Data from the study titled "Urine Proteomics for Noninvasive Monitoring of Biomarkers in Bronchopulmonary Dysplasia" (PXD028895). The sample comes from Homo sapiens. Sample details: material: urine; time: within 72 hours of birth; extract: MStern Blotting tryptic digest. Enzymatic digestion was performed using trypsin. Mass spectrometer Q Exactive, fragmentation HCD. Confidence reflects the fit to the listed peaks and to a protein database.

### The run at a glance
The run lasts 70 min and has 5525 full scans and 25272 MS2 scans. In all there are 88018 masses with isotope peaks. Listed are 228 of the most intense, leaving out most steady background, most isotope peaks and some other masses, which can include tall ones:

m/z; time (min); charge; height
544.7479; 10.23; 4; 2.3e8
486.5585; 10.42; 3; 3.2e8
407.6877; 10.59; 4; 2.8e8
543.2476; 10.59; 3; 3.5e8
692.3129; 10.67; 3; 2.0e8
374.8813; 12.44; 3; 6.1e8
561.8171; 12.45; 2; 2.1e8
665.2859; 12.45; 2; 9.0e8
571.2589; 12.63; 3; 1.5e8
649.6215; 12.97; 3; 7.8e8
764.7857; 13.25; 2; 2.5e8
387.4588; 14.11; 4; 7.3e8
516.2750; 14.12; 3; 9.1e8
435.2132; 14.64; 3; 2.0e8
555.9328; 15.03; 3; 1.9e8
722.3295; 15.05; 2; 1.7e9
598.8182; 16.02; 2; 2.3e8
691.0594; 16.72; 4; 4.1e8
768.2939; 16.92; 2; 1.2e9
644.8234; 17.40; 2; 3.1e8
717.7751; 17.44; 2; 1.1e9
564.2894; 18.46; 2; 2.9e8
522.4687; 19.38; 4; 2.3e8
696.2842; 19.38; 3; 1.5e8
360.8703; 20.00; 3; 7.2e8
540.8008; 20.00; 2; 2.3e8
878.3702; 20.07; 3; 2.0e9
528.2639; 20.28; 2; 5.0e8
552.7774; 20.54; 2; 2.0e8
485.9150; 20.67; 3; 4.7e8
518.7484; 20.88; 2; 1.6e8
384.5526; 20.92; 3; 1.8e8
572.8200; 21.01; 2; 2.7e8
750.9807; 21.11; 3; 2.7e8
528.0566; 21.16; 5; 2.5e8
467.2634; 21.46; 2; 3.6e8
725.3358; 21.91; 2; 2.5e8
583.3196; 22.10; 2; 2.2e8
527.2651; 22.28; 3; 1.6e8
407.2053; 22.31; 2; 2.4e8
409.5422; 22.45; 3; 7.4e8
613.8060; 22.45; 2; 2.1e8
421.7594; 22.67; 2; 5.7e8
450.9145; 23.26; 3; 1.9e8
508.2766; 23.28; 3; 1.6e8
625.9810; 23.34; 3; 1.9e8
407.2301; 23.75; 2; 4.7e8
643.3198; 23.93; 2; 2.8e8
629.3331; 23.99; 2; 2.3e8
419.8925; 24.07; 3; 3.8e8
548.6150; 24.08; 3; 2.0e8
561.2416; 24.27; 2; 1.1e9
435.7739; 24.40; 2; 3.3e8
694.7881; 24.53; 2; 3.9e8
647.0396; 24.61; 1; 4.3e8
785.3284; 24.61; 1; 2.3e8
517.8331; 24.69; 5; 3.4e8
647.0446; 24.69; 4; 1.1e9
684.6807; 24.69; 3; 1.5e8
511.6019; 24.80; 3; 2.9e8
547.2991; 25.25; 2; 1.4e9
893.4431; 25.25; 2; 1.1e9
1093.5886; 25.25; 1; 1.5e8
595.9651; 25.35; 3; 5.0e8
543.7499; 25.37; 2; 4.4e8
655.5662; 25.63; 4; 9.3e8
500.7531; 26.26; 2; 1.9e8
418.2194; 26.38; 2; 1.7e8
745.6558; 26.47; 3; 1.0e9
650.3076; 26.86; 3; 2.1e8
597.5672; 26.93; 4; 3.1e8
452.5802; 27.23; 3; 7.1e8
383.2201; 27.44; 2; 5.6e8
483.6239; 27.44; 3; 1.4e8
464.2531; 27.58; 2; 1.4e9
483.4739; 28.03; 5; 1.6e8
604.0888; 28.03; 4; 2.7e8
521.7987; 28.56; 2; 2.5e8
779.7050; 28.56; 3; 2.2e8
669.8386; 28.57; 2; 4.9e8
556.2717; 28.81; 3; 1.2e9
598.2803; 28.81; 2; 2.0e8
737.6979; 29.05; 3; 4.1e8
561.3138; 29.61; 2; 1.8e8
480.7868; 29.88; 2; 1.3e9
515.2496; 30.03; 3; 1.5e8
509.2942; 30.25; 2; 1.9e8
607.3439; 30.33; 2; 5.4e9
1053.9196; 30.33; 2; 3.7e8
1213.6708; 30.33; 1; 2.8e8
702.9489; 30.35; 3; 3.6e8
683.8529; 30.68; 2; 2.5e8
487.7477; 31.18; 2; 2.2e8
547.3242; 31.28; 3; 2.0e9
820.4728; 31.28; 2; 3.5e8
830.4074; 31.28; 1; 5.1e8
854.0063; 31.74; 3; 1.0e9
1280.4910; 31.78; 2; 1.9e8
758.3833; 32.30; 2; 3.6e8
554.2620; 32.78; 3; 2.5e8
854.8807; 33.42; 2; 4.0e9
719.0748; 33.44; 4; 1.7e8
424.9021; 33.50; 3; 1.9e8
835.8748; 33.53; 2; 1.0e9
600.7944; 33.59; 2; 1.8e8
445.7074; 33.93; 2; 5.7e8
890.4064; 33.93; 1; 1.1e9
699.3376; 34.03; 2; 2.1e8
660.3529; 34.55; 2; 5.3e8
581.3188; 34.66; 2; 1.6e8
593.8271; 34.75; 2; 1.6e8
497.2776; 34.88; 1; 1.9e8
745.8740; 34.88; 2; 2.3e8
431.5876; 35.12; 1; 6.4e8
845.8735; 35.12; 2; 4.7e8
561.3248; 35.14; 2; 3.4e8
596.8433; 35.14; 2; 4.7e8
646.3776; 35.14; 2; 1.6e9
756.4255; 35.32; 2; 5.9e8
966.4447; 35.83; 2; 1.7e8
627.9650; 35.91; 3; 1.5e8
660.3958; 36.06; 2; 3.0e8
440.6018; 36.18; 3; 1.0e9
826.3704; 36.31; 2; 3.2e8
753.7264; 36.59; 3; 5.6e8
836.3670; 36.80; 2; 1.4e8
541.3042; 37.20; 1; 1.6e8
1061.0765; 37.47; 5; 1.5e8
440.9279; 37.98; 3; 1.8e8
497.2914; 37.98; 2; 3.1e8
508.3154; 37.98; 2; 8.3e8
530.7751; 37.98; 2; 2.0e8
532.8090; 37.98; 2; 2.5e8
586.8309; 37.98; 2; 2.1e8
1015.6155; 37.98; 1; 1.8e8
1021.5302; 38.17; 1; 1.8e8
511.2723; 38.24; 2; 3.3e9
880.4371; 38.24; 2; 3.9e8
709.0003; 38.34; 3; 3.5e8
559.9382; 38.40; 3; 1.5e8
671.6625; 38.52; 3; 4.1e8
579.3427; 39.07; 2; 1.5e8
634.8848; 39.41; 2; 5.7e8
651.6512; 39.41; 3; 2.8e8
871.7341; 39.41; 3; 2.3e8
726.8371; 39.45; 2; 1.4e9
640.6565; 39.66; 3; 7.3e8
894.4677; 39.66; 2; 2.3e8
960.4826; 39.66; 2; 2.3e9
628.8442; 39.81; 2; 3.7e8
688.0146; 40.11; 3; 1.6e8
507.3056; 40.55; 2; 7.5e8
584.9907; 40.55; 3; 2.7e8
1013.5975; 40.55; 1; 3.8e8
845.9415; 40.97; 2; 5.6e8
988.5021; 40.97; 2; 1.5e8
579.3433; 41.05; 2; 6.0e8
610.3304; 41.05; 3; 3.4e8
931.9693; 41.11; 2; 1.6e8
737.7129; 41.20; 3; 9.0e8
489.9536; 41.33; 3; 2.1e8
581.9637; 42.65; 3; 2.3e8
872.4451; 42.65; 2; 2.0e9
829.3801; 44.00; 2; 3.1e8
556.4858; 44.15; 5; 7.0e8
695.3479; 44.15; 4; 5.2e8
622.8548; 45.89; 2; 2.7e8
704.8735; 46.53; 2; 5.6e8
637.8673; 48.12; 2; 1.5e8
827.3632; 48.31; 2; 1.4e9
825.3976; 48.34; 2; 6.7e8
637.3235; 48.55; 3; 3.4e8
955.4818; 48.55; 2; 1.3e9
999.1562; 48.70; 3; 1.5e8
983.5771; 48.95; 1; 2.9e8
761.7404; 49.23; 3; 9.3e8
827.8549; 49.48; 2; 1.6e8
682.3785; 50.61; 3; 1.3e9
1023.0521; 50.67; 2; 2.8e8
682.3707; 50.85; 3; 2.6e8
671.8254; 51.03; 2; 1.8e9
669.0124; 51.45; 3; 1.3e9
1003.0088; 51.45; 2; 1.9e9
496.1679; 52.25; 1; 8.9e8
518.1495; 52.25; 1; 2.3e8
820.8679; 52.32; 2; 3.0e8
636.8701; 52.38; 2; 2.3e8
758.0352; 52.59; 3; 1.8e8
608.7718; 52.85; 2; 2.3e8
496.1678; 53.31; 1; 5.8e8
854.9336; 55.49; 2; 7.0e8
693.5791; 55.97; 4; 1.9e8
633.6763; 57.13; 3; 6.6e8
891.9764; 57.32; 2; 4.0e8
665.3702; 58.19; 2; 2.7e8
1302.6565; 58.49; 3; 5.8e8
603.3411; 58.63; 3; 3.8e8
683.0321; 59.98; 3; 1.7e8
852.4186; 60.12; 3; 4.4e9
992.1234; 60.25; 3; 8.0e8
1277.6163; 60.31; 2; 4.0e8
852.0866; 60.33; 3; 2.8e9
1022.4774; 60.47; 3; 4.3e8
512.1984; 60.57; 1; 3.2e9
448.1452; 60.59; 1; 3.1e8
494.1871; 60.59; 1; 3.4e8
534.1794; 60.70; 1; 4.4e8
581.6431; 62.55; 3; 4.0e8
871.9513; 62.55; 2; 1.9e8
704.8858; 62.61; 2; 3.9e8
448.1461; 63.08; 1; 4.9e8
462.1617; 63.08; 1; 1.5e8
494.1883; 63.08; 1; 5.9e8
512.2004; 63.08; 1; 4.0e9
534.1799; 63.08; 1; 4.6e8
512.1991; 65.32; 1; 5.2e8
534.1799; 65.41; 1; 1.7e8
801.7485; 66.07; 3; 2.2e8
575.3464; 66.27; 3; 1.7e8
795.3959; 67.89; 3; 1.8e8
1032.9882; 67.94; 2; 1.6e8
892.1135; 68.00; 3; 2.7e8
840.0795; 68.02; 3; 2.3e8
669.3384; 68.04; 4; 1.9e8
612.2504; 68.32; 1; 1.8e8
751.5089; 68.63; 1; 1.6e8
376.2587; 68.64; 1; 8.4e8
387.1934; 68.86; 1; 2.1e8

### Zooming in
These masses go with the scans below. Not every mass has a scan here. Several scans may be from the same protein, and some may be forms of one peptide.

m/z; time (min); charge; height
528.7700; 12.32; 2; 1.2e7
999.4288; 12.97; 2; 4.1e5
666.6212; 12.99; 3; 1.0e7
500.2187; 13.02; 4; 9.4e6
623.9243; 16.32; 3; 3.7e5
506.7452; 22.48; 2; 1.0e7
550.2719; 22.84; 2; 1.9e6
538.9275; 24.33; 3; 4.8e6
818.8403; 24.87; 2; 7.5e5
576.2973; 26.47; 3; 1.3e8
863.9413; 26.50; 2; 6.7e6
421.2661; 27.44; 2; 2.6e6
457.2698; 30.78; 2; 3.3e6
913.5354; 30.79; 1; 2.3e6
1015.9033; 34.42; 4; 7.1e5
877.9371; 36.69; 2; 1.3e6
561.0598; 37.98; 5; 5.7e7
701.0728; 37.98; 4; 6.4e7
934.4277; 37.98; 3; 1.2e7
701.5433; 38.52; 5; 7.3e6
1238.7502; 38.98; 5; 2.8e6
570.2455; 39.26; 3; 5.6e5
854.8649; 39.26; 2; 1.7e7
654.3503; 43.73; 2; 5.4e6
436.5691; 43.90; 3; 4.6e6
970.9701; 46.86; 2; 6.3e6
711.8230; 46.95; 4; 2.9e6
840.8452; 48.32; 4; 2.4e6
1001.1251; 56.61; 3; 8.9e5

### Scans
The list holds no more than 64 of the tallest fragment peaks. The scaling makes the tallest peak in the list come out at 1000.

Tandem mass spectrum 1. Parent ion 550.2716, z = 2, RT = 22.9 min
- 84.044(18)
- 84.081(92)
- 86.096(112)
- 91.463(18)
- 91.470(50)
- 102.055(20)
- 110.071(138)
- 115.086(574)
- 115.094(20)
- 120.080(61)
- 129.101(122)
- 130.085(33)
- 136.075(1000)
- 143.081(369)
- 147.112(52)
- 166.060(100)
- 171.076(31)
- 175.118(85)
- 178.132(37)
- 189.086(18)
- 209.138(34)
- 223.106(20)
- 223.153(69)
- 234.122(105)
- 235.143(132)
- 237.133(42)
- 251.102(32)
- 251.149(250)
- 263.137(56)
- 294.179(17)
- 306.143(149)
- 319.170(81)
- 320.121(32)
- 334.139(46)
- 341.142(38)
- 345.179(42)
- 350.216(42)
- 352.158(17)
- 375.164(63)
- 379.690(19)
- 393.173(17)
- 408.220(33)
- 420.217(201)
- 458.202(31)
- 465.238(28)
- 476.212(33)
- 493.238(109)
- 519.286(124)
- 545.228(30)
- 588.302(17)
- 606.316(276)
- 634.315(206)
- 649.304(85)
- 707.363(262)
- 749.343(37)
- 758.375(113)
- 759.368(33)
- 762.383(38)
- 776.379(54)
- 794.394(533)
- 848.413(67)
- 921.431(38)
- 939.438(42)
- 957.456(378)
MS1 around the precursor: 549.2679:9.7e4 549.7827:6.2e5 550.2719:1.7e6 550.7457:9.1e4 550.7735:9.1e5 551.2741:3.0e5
Ion assignments:
115.086	a1
136.075	Y immonium
143.081	b1
171.076	internal ST-H2O
175.118	y1
189.086	internal ST
223.106	internal YS-CO
251.102	internal YS
306.143	b2
319.170	y3
345.179	y7-H2O^2
375.164	b3-H2O
393.173	b3
420.217	y4
476.212	b4-H2O
519.286	y5
588.302	y6-H2O
606.316	y6
707.363	y7
776.379	y8-H2O
794.394	y8
939.438	y9-H2O
957.456	y9
Possible peptides:
- (carb)-VYSTSVTGSR	85%
- none of these	15%
From: SH3 domain-binding glutamic acid-rich-like protein 3 (SH3BGRL3, Q9H299)

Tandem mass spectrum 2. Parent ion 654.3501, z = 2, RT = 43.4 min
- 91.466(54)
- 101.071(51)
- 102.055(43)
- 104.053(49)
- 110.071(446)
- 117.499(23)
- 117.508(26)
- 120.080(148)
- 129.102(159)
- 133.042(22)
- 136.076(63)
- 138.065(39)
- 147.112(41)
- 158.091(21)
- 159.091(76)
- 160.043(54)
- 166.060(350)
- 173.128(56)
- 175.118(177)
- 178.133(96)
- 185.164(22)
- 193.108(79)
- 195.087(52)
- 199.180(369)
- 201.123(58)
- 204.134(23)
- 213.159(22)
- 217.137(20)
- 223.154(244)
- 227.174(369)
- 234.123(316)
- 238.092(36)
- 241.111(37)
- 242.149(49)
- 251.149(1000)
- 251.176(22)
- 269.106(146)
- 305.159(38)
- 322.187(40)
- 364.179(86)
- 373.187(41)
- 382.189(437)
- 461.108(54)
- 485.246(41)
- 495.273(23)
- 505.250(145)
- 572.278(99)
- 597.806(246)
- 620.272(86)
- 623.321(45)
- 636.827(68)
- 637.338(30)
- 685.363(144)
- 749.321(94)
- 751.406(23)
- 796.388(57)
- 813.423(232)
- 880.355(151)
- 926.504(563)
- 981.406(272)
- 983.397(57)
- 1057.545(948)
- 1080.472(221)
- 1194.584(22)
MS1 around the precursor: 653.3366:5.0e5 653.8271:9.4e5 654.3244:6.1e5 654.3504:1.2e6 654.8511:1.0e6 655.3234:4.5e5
Ion assignments:
101.071	Q immonium
104.053	M immonium
110.071	H immonium
120.080	F immonium
136.076	Y immonium
158.091	y1-NH3
173.128	internal IS-CO
175.118	y1
201.123	internal IS
223.154	a2
241.111	internal HM-CO
242.149	internal LQ
251.149	b2
269.106	internal HM
305.159	y2-NH3
322.187	y2
364.179	b3-H2O
373.187	internal MLQ
382.189	b3
485.246	y3
495.273	b4
572.278	y4
597.806	y9^2
685.363	y5
796.388	y6-NH3
813.423	y6
926.504	y7
1057.545	y8
Possible peptides:
- LHMLQISYFR	99%
From: Endothelial protein C receptor (PROCR, Q9UNN8)

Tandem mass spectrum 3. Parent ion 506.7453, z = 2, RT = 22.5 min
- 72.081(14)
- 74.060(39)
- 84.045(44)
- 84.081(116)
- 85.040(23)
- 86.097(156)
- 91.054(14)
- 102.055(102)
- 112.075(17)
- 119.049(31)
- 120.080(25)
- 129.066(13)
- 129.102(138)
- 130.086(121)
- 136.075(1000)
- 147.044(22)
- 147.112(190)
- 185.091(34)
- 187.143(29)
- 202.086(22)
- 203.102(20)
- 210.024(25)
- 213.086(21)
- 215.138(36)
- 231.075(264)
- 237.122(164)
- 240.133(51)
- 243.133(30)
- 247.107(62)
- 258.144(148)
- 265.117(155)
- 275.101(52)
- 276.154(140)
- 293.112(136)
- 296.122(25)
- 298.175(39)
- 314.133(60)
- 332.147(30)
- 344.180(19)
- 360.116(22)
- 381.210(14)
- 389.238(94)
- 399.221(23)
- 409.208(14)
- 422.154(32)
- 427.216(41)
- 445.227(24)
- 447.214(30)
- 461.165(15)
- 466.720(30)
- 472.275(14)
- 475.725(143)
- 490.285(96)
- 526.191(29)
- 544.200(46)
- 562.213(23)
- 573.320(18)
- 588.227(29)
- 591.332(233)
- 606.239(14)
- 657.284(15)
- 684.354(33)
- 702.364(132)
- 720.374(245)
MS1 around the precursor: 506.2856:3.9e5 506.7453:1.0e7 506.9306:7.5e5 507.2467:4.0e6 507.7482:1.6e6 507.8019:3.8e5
Ion assignments:
84.045	E-H2O immonium
84.081	K-NH3 immonium
86.097	L/I immonium
102.055	a1
129.102	y1-H2O
130.086	y1-NH3
136.075	Y immonium
147.112	y1
215.138	internal EI-CO
243.133	internal EI
265.117	a2
275.101	b2-H2O
293.112	b2
332.147	internal HHG
422.154	b3
445.227	internal IHHG
591.332	y5
702.364	y6-H2O
720.374	y6
Possible peptides:
- EYEIHHGK	80%
- none of these	20%
From: DnaJ homolog subfamily C member 10 (DNAJC10, Q8IXB1), if the peptide is right

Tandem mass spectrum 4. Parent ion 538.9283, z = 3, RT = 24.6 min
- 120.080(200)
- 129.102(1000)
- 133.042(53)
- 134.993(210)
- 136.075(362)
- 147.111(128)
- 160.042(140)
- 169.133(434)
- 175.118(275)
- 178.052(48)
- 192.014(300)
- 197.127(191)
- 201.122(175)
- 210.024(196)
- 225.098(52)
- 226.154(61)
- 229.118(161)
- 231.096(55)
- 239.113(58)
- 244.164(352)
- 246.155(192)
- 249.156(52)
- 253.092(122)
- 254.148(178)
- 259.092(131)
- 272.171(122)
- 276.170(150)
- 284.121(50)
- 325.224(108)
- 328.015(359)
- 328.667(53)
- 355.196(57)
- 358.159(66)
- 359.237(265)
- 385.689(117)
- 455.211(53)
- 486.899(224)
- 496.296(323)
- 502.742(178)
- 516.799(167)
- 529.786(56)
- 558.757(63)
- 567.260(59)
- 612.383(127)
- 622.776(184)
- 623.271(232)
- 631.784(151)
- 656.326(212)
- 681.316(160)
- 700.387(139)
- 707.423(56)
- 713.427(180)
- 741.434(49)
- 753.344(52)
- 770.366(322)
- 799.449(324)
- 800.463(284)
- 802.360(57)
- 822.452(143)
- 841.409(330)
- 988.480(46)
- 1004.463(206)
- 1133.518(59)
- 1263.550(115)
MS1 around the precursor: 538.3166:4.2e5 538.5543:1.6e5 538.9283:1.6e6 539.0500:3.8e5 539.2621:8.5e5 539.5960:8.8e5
Ion assignments:
129.102	y1-H2O
147.111	y1
226.154	y2-H2O
244.164	y2
328.667	y6^2
385.689	y8^2
656.326	y6
753.344	y8-NH3
770.366	y8
841.409	y9
Possible peptides:
- HQLEAHGAGGEPDAPK isolated at M+1	50%
- none of these	50%
From: Zinc finger and BTB domain-containing protein 40 (ZBTB40, Q9NUA8), if the peptide is right

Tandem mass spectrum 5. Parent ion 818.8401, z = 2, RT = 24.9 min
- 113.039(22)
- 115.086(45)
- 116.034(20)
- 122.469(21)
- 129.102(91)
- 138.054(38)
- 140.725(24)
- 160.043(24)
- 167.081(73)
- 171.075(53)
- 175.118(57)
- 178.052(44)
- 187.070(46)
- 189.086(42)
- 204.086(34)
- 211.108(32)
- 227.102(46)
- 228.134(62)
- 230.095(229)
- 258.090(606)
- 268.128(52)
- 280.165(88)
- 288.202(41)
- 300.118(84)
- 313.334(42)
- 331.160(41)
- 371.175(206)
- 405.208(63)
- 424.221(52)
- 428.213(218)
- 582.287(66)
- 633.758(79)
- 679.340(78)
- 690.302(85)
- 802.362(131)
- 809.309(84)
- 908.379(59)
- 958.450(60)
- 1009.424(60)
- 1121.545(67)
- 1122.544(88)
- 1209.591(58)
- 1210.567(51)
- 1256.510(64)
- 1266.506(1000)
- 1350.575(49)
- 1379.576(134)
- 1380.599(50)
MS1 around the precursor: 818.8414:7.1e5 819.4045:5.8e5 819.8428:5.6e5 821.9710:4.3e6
Ion assignments:
175.118	y1
230.095	a2
258.090	b2
371.175	b3
405.208	y3
633.758	y10^2
690.302	y11^2
809.309	y6
908.379	y7
1009.424	y8
1266.506	y10
1379.576	y11
Possible peptides:
- PC(cam)LPC(cam)TVC(cam)EDTER	99%
From: Tumor necrosis factor receptor superfamily member 16 (NGFR, P08138)

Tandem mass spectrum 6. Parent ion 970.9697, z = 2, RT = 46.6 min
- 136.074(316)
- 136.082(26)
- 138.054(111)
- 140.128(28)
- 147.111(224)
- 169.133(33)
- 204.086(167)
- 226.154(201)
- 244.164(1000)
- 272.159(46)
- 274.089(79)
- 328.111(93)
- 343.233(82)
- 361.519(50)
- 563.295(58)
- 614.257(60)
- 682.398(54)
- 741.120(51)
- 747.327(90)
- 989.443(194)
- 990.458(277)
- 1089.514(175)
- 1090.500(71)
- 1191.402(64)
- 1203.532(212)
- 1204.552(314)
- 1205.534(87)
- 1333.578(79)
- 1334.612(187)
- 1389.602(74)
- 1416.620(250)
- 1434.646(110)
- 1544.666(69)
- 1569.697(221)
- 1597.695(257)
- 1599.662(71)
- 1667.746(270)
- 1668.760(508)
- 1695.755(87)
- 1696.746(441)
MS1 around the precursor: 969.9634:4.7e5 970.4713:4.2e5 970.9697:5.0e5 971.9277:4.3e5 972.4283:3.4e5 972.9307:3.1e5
Ion assignments: no ion series assigned
Possible peptides: unidentified

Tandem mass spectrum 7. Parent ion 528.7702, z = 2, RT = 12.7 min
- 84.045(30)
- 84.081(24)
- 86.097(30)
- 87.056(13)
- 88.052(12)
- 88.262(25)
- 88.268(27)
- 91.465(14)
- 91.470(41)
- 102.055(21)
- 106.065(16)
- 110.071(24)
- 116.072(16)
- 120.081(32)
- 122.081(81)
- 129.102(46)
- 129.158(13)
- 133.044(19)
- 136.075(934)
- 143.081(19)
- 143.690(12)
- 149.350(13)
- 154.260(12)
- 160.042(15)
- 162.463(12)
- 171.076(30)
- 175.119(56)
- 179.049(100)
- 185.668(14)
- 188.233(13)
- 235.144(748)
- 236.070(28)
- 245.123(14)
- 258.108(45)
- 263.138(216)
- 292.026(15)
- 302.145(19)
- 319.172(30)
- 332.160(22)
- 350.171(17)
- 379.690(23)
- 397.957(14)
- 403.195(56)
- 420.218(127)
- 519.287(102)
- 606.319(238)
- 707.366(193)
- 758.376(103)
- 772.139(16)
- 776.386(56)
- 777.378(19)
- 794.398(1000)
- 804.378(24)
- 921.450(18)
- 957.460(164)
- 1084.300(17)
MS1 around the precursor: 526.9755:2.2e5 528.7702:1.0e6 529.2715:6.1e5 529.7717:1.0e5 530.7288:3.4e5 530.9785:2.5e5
Compared with scan 1, the neutral mass is about 43.00 Da lighter. Recurring here: scan 1's y1, y3, y4, y5, y6, y7, y8 and y9. Moved by the same mass: scan 1's b2 to 263.138, b3 to 350.171.
Ion assignments:
136.075	Y immonium
175.119	y1
235.144	a2
245.123	y2-NH3
263.138	b2
302.145	y3-NH3
319.172	y3
332.160	b3-H2O
350.171	b3
403.195	y4-NH3
420.218	y4
519.287	y5
606.319	y6
707.366	y7
776.386	y8-H2O
777.378	b8-H2O
794.398	y8
957.460	y9
Possible peptides:
- VYSTSVTGSR	99%
From: SH3 domain-binding glutamic acid-rich-like protein 3 (SH3BGRL3, Q9H299)

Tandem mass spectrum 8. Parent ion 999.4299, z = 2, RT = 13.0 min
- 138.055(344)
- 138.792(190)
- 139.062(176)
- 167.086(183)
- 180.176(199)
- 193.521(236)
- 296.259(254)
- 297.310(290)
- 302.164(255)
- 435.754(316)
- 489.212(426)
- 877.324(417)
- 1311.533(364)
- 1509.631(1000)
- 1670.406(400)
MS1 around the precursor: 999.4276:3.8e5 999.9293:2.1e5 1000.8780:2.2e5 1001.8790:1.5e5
Ion assignments:
489.212	b4
877.324	y7
1311.533	y11
1509.631	y13
Possible peptides:
- KEAC(cam)PTGLYTHSGEC(cam)C(cam)K	60%
- none of these	40%
From: Tumor necrosis factor receptor superfamily member 16 (NGFR, P08138), if the peptide is right

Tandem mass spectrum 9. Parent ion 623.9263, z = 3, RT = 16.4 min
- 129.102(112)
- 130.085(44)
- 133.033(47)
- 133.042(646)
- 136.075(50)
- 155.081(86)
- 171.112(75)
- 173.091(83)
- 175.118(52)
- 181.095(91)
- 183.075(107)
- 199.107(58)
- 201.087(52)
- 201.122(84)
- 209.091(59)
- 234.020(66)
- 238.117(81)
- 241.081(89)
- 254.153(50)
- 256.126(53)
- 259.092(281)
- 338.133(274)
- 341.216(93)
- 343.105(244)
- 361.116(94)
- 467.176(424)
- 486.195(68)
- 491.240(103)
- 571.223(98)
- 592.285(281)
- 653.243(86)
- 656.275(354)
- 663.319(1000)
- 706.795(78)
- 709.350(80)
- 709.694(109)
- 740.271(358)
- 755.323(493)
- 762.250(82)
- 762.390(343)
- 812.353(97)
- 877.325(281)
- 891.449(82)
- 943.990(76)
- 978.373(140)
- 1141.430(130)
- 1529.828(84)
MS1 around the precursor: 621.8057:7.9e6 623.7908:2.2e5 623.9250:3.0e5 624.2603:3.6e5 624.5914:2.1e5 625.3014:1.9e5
Ion assignments:
129.102	y1-H2O
130.085	y1-NH3
133.042	C(cam) immonium
136.075	Y immonium
173.091	a2
183.075	b2-H2O
201.087	b2
343.105	b3-H2O
361.116	b3
467.176	y3
571.223	y9^2
653.243	y5
656.275	y11^2
706.795	y12^2
740.271	y6
755.323	y13^2
877.325	y7
978.373	y8
1141.430	y9
Possible peptides:
- EAC(cam)PTGLYTHSGEC(cam)C(cam)K	99%
From: Tumor necrosis factor receptor superfamily member 16 (NGFR, P08138)

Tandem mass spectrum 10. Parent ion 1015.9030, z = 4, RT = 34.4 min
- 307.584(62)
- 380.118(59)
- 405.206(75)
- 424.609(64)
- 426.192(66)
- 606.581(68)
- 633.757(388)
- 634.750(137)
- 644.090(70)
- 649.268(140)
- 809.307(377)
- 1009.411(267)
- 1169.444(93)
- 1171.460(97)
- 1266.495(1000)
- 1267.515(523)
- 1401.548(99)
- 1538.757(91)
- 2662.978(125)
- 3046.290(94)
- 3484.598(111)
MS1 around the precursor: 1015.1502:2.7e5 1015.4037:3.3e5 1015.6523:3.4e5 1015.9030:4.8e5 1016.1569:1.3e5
Ion assignments:
405.206	y3
426.192	b4-NH3
633.757	y10^2
649.268	y5
809.307	y6
1009.411	y8
1169.444	y9
1266.495	y10
Possible peptides:
- QNTVC(cam)EEC(cam)PDGTYSDEANHVDPC(cam)LPC(cam)TVC(cam)EDTER isolated at M+3	40%
- QNTVC(cam)EEC(cam)PDGTYSDEAN(deam)HVDPC(cam)LPC(cam)TVC(cam)EDTER isolated at M+2	10%
- QN(deam)TVC(cam)EEC(cam)PDGTYSDEANHVDPC(cam)LPC(cam)TVC(cam)EDTER isolated at M+2	10%
- none of these	40%
Deamidation and a 13C precursor both add about 1 Da.
From: Tumor necrosis factor receptor superfamily member 16 (NGFR, P08138), if the peptide is right

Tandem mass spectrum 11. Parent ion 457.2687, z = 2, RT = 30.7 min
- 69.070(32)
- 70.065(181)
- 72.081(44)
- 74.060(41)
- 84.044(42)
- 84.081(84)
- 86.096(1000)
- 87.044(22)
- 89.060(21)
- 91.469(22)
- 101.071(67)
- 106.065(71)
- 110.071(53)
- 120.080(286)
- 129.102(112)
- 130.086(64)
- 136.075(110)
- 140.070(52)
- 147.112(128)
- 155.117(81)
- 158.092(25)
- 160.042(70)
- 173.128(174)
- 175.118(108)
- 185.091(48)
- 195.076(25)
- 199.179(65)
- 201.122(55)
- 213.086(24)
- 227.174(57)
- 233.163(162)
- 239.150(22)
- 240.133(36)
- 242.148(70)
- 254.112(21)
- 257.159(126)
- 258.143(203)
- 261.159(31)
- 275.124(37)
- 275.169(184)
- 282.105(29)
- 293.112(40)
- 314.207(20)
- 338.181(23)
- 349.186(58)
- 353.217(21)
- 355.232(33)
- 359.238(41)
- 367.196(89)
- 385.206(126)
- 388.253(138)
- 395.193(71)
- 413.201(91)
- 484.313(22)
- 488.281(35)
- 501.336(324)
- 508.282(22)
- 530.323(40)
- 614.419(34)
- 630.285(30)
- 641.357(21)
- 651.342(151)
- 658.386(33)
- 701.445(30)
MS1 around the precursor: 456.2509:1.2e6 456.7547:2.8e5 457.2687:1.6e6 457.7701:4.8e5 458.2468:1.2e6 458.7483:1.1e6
Ion assignments:
74.060	T immonium
84.044	a1
84.081	K-NH3 immonium
86.096	L/I immonium
101.071	Q immonium
129.102	y1-H2O
130.086	y1-NH3
147.112	y1
173.128	internal SI-CO
185.091	a2
195.076	b2-H2O
199.179	internal IL-CO
201.122	internal SI
213.086	b2
227.174	internal IL
242.148	internal IQ
257.159	y2-H2O
258.143	y2-NH3
275.169	y2
282.105	b3-H2O
314.207	internal SIL
355.232	internal LIQ
385.206	a4
388.253	y3
395.193	b4-H2O
413.201	b4
484.313	y4-NH3
501.336	y4
614.419	y5
701.445	y6
Possible peptides:
- (pyro)-QTSILIQK	90%
From: Serine protease inhibitor Kazal-type 1 (SPINK1, P00995)

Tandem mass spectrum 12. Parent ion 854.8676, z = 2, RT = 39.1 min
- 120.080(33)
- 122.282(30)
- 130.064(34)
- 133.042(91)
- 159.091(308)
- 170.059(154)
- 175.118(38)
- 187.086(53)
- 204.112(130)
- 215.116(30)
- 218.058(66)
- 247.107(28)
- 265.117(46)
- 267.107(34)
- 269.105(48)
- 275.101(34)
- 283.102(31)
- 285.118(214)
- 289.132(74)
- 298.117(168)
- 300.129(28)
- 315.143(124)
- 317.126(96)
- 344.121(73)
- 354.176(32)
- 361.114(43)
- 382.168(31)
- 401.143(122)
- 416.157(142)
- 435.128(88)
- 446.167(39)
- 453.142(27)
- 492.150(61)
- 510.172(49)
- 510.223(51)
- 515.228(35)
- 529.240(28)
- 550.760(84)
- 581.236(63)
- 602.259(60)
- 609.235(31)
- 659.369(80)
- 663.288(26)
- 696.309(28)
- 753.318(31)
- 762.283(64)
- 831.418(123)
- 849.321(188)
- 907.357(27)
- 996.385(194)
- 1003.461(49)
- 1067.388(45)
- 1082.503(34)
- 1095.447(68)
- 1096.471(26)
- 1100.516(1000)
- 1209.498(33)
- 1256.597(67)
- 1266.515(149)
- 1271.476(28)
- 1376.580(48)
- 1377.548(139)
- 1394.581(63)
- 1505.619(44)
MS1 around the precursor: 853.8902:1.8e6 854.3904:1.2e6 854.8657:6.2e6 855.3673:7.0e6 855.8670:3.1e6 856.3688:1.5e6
Ion assignments:
120.080	F immonium
133.042	C(cam) immonium
159.091	W immonium
267.107	y2-H2O
285.118	y2
298.117	b2-NH3
300.129	internal QGN
315.143	b2
416.157	y3
515.228	y4
602.259	y5
696.309	b6-NH3
753.318	y13-NH3^2
762.283	y6
849.321	y7
996.385	y8
1095.447	y9
1209.498	y10
1266.515	y11
1376.580	y12-H2O
1377.548	y12-NH3
1394.581	y12
1505.619	y13-NH3
Possible peptides:
- WQQGNVFSC(cam)SVMHE	99%
From: Immunoglobulin gamma-1 heavy chain (P0DOX5) (or a close relative)

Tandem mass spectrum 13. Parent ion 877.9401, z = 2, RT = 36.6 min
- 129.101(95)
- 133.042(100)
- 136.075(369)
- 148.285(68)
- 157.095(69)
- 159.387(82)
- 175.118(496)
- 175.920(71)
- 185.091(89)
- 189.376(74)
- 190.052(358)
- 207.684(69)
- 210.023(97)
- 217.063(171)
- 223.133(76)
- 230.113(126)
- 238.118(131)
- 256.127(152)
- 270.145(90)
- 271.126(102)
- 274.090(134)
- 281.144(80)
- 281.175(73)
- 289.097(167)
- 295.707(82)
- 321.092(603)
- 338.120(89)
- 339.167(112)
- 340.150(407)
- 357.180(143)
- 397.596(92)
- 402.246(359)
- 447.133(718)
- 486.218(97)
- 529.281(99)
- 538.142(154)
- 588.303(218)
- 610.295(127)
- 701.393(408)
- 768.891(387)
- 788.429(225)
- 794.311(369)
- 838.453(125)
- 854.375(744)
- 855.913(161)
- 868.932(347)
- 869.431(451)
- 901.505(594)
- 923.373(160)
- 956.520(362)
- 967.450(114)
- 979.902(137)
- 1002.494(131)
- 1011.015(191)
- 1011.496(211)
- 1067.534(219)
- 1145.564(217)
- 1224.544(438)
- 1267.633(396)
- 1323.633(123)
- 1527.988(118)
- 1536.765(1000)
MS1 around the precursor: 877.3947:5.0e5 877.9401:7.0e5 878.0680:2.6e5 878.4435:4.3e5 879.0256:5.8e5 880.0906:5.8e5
Ion assignments:
136.075	Y immonium
175.118	y1
610.295	b4
701.393	y6
788.429	y7
854.375	b6
868.932	prec-H2O^2
869.431	prec-NH3^2
901.505	y8
967.450	b7
1145.564	y10
Possible peptides:
- (fo)-VYYREDLSPSITQR	35%
- none of these	65%
From: Nidogen-1 (NID1, P14543), if the peptide is right

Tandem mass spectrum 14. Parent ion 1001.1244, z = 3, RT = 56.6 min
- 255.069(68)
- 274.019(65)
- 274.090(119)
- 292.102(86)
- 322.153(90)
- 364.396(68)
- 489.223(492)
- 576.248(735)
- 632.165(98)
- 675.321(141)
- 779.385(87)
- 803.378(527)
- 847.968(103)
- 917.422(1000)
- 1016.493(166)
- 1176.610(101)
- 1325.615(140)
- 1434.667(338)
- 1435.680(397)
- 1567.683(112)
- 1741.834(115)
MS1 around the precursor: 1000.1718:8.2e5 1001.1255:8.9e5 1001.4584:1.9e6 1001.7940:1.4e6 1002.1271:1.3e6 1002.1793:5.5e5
Ion assignments:
489.223	y4
576.248	y5
675.321	y6
803.378	y8
917.422	y9
1016.493	y10
1325.615	b25-NH3^2
1434.667	y14
1435.680	y14 iso1
1567.683	b13
Possible peptides:
- SLKFDGMWIDMNEPSSFVNGAVSPGC(cam)R	90%
From: Maltase-glucoamylase (MGAM, O43451)

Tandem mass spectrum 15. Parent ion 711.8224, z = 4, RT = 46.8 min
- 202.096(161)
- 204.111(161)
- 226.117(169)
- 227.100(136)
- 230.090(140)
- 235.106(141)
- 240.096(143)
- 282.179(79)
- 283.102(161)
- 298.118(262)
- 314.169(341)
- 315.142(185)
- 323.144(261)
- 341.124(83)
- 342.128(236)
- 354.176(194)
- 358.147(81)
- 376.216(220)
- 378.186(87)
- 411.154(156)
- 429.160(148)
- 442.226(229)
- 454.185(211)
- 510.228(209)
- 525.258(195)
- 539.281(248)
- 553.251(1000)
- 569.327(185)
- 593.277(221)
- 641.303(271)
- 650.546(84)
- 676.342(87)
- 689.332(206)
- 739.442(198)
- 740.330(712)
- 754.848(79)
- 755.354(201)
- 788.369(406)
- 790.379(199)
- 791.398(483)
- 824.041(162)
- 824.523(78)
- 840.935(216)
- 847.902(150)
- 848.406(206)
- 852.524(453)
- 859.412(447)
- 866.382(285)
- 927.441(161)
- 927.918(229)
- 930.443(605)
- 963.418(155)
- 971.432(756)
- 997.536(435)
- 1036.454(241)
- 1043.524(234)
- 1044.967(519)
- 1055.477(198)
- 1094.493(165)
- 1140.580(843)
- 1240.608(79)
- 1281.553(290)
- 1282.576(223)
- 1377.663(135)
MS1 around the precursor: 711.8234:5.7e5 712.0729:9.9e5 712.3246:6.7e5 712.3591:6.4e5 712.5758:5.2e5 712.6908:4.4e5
Ion assignments:
202.096	a1
226.117	y5^3
230.090	b1
314.169	internal EAL
341.124	b2-NH3
358.147	b2
376.216	y3
539.281	y4
676.342	y5
689.332	y11^2
754.848	y12^2
790.379	y6
847.902	y14^2
848.406	y14^2 iso1
927.441	y7
927.918	y15^2
971.432	y16^2
1036.454	y17-NH3^2
1044.967	y17^2
1094.493	y18^2
1240.608	y10
1377.663	y11
Possible peptides:
- (carb)-WQQGNVFSC(cam)SVMHEALHNHYTQK	65%
- none of these	35%
From: Immunoglobulin gamma-1 heavy chain (P0DOX5) (or a close relative), if the peptide is right

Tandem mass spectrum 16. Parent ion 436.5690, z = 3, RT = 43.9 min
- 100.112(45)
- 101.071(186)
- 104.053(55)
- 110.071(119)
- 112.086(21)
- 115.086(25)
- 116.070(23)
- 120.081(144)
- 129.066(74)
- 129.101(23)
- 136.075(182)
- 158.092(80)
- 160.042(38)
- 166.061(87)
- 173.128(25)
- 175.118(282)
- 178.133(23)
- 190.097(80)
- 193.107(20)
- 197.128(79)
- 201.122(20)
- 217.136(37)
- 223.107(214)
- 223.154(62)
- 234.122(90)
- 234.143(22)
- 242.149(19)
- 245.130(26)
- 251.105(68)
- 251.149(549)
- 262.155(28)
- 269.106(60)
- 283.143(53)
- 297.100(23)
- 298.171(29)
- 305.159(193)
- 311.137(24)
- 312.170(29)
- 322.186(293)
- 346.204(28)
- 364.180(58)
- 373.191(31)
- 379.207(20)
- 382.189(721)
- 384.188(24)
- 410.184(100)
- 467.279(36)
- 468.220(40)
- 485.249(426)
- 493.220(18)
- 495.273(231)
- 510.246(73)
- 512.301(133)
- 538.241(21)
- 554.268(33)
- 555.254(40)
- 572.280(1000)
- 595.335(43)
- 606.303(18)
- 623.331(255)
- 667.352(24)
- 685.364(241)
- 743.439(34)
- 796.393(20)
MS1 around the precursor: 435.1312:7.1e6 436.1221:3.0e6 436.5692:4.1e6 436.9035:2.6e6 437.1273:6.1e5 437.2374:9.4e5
The same neutral mass as scan 2, at another charge and at about the same time. The peaks in common include scan 2's b2, b3, b4, y1, y2, y3, y4 and y5.
Ion assignments:
101.071	Q immonium
104.053	M immonium
110.071	H immonium
112.086	R-NH3 immonium
120.081	F immonium
136.075	Y immonium
158.092	y1-NH3
173.128	internal IS-CO
175.118	y1
201.122	internal IS
217.136	internal ML-CO
223.154	a2
242.149	internal LQ
245.130	internal ML
251.149	b2
269.106	internal HM
283.143	internal YF-CO
305.159	y2-NH3
311.137	internal YF
312.170	b5^2
322.186	y2
364.180	b3-H2O
373.191	internal MLQ
382.189	b3
467.279	a4
468.220	y3-NH3
485.249	y3
495.273	b4
510.246	internal HMLQ
554.268	y4-H2O
555.254	y4-NH3
572.280	y4
595.335	a5
606.303	b5-NH3
623.331	b5
667.352	y5-H2O
685.364	y5
796.393	y6-NH3
Possible peptides:
- LHMLQISYFR	99%
From: Endothelial protein C receptor (PROCR, Q9UNN8)

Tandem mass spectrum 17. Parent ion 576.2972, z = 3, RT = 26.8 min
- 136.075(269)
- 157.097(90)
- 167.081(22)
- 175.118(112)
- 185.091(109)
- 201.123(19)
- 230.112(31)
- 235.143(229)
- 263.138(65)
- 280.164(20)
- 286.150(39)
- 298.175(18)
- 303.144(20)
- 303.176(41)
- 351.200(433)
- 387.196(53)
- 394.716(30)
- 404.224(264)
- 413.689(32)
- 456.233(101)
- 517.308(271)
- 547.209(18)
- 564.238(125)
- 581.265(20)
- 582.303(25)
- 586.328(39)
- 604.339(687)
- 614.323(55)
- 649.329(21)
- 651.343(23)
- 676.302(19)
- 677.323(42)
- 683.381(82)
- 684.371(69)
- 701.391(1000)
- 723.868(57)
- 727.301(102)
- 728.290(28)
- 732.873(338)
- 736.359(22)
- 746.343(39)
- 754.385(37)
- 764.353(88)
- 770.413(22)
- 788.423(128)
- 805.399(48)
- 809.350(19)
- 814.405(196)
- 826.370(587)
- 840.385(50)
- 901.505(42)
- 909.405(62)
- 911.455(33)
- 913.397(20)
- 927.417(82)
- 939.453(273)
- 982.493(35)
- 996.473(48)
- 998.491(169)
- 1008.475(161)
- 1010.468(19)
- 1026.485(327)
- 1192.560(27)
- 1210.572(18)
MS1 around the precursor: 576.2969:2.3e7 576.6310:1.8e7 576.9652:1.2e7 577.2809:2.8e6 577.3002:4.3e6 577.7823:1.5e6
Ion assignments:
136.075	Y immonium
157.097	internal SP-CO
167.081	internal SP-H2O
175.118	y1
185.091	internal SP
201.123	internal LS
230.112	internal TQ
235.143	a2
263.138	b2
280.164	internal LSP-H2O
286.150	y2-NH3
298.175	internal LSP
303.176	y2
351.200	y6^2
387.196	y3-NH3
394.716	y7^2
404.224	y3
413.689	b6^2
517.308	y4
564.238	internal YRED
582.303	b4
586.328	y5-H2O
604.339	y5
651.343	y11^2
683.381	y6-H2O
684.371	y6-NH3
701.391	y6
723.868	y12-H2O^2
732.873	y12^2
770.413	y7-H2O
788.423	y7
805.399	y13-H2O^2
809.350	b6-NH3
814.405	y13^2
826.370	b6
901.505	y8
911.455	a7
939.453	b7
998.491	a8
1008.475	b8-H2O
1026.485	b8
1192.560	b10-H2O
1210.572	b10
Possible peptides:
- VYYREDLSPSITQR	99%
From: Nidogen-1 (NID1, P14543)

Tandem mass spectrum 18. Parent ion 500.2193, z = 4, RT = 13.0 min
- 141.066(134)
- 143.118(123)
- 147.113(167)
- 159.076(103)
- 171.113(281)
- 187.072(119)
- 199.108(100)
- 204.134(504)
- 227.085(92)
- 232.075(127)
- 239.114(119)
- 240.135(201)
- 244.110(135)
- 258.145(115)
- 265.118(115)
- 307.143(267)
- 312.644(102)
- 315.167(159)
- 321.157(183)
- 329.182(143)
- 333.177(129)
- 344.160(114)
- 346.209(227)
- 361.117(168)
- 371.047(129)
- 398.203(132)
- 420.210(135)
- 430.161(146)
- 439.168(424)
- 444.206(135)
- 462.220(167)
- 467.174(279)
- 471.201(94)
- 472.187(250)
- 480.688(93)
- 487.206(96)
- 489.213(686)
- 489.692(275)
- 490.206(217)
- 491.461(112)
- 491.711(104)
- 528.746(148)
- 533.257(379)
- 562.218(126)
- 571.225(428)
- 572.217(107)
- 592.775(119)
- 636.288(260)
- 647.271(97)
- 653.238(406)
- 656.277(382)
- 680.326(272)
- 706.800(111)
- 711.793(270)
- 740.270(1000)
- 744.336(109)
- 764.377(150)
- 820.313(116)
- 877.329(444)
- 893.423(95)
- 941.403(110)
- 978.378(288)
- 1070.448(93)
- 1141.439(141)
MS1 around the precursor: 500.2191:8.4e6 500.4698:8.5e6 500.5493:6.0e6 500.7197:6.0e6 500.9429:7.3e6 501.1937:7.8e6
Against scan 9, this peptide measures about 128.09 Da heavier. Shared peaks include scan 9's y5, y6, y7, y8, y9, y9^2, y11^2 and y12^2. Shifted by that mass: scan 9's b2 to 329.182 (b3 here), b3 to 489.213 (b4 here).
Ion assignments:
141.066	internal TG-H2O
143.118	internal GL-CO
147.113	y1
159.076	internal TG
171.113	internal GL
187.072	internal GE
199.108	internal PT
232.075	internal AC(cam)
239.114	internal TH
240.135	b2-H2O
258.145	b2
265.118	internal YT
307.143	y2
329.182	b3
344.160	b6^2
361.117	internal EAC(cam)
420.210	b8-H2O^2
430.161	y7-H2O^2
439.168	y7^2
467.174	y3
471.201	b4-H2O
472.187	b4-NH3
480.688	y8-H2O^2
489.213	b4
489.692	y8^2
562.218	y9-H2O^2
571.225	y9^2
647.271	y11-H2O^2
653.238	y5
656.277	y11^2
706.800	y12^2
740.270	y6
744.336	b7
877.329	y7
978.378	y8
1141.439	y9
Possible peptides:
- KEAC(cam)PTGLYTHSGEC(cam)C(cam)K	99%
From: Tumor necrosis factor receptor superfamily member 16 (NGFR, P08138)

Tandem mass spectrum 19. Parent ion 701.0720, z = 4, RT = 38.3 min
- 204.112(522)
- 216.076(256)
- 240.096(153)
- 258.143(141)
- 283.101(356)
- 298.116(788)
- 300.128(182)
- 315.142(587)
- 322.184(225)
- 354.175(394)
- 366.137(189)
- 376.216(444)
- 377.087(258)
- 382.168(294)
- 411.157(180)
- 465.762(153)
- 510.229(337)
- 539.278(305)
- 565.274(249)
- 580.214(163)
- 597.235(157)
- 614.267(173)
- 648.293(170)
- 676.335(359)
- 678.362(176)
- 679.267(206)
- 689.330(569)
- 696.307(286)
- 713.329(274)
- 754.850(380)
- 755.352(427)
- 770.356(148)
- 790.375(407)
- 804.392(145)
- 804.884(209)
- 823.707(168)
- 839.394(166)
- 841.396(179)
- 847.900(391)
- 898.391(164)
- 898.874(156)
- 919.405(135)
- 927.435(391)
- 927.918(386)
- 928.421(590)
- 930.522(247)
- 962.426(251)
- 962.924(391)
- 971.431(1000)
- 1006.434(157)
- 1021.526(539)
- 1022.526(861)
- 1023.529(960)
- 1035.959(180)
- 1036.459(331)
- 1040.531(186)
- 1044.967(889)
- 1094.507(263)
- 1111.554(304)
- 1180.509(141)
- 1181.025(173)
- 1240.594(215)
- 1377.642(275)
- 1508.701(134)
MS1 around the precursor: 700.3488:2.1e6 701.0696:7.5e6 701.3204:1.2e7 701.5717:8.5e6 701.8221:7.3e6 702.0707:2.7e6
Relative to scan 12, the neutral mass is about 1092.54 Da heavier. Recurring here: that scan's b2. Moved by the same mass: that scan's y2 to 1377.642 (y11 here), y3 to 1508.701 (y12 here).
Ion assignments:
258.143	y2-NH3
298.116	b2-NH3
300.128	internal QGN
315.142	b2
322.184	internal ALH
376.216	y3
539.278	y4
597.235	b5-NH3
614.267	b5
676.335	y5
689.330	y11^2
696.307	b6-NH3
713.329	b6
754.850	y12^2
755.352	y12^2 iso1
790.375	y6
804.392	y13^2
839.394	y14-NH3^2
847.900	y14^2
919.405	y15-NH3^2
927.435	y7
927.918	y15^2
928.421	y15^2 iso1
962.426	y16-H2O^2
962.924	y16-NH3^2
971.431	y16^2
1006.434	b17^2
1035.959	y17-H2O^2
1036.459	y17-NH3^2
1044.967	y17^2
1094.507	y18^2
1111.554	y9
1240.594	y10
1377.642	y11
1508.701	y12
Possible peptides:
- WQQGNVFSC(cam)SVMHEALHNHYTQK	99%
From: Immunoglobulin gamma-1 heavy chain (P0DOX5) (or a close relative)

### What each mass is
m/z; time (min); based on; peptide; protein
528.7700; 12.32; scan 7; VYSTSVTGSR; SH3BGRL3
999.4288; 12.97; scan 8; KEAC(cam)PTGLYTHSGEC(cam)C(cam)K (uncertain); NGFR, if the peptide is right
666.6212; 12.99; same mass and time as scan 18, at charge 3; KEAC(cam)PTGLYTHSGEC(cam)C(cam)K; NGFR
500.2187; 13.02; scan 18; KEAC(cam)PTGLYTHSGEC(cam)C(cam)K; NGFR
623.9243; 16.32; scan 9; EAC(cam)PTGLYTHSGEC(cam)C(cam)K; NGFR
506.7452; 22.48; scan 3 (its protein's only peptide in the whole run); EYEIHHGK (uncertain); DNAJC10, if the peptide is right (rests on one peptide)
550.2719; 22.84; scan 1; (carb)-VYSTSVTGSR; SH3BGRL3
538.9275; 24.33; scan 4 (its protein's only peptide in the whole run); HQLEAHGAGGEPDAPK isolated at M+1 (uncertain); ZBTB40, if the peptide is right (rests on one peptide)
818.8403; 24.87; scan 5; PC(cam)LPC(cam)TVC(cam)EDTER; NGFR
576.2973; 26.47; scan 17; VYYREDLSPSITQR; NID1
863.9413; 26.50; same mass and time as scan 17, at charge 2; VYYREDLSPSITQR; NID1
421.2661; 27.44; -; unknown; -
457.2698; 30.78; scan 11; (pyro)-QTSILIQK; SPINK1
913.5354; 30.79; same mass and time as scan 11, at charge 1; (pyro)-QTSILIQK; SPINK1
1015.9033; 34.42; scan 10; QNTVC(cam)EEC(cam)PDGTYSDEANHVDPC(cam)LPC(cam)TVC(cam)EDTER isolated at M+3 (only a guess); NGFR, if the peptide is right
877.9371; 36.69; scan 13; (fo)-VYYREDLSPSITQR (only a guess); NID1, if the peptide is right
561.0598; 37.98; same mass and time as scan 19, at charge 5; WQQGNVFSC(cam)SVMHEALHNHYTQK; Immunoglobulin gamma-1 heavy chain (P0DOX5) (or a close relative)
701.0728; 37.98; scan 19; WQQGNVFSC(cam)SVMHEALHNHYTQK; Immunoglobulin gamma-1 heavy chain (P0DOX5) (or a close relative)
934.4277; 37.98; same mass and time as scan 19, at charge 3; WQQGNVFSC(cam)SVMHEALHNHYTQK; Immunoglobulin gamma-1 heavy chain (P0DOX5) (or a close relative)
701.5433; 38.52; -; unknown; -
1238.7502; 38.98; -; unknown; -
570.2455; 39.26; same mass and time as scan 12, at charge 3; WQQGNVFSC(cam)SVMHE; Immunoglobulin gamma-1 heavy chain (P0DOX5) (or a close relative)
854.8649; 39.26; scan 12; WQQGNVFSC(cam)SVMHE; Immunoglobulin gamma-1 heavy chain (P0DOX5) (or a close relative)
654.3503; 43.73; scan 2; LHMLQISYFR; PROCR
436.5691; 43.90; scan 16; LHMLQISYFR; PROCR
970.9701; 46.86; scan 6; unknown; -
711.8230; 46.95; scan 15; (carb)-WQQGNVFSC(cam)SVMHEALHNHYTQK (uncertain); Immunoglobulin gamma-1 heavy chain (P0DOX5) (or a close relative), if the peptide is right
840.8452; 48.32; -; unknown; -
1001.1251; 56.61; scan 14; SLKFDGMWIDMNEPSSFVNGAVSPGC(cam)R; MGAM

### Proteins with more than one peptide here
- Scans 5, 9 and 18: 3 peptides of Tumor necrosis factor receptor superfamily member 16 (NGFR, P08138). These scans cover residues 29-45 and 163-175 of its 427 residues. Scans 8 and 10 may belong here too.
- Scans 12 and 19: 2 peptides of Immunoglobulin gamma-1 heavy chain (P0DOX5). These scans cover residues 419-441 of its 449 residues. Each could also come from a close relative. Scan 15 may belong here too.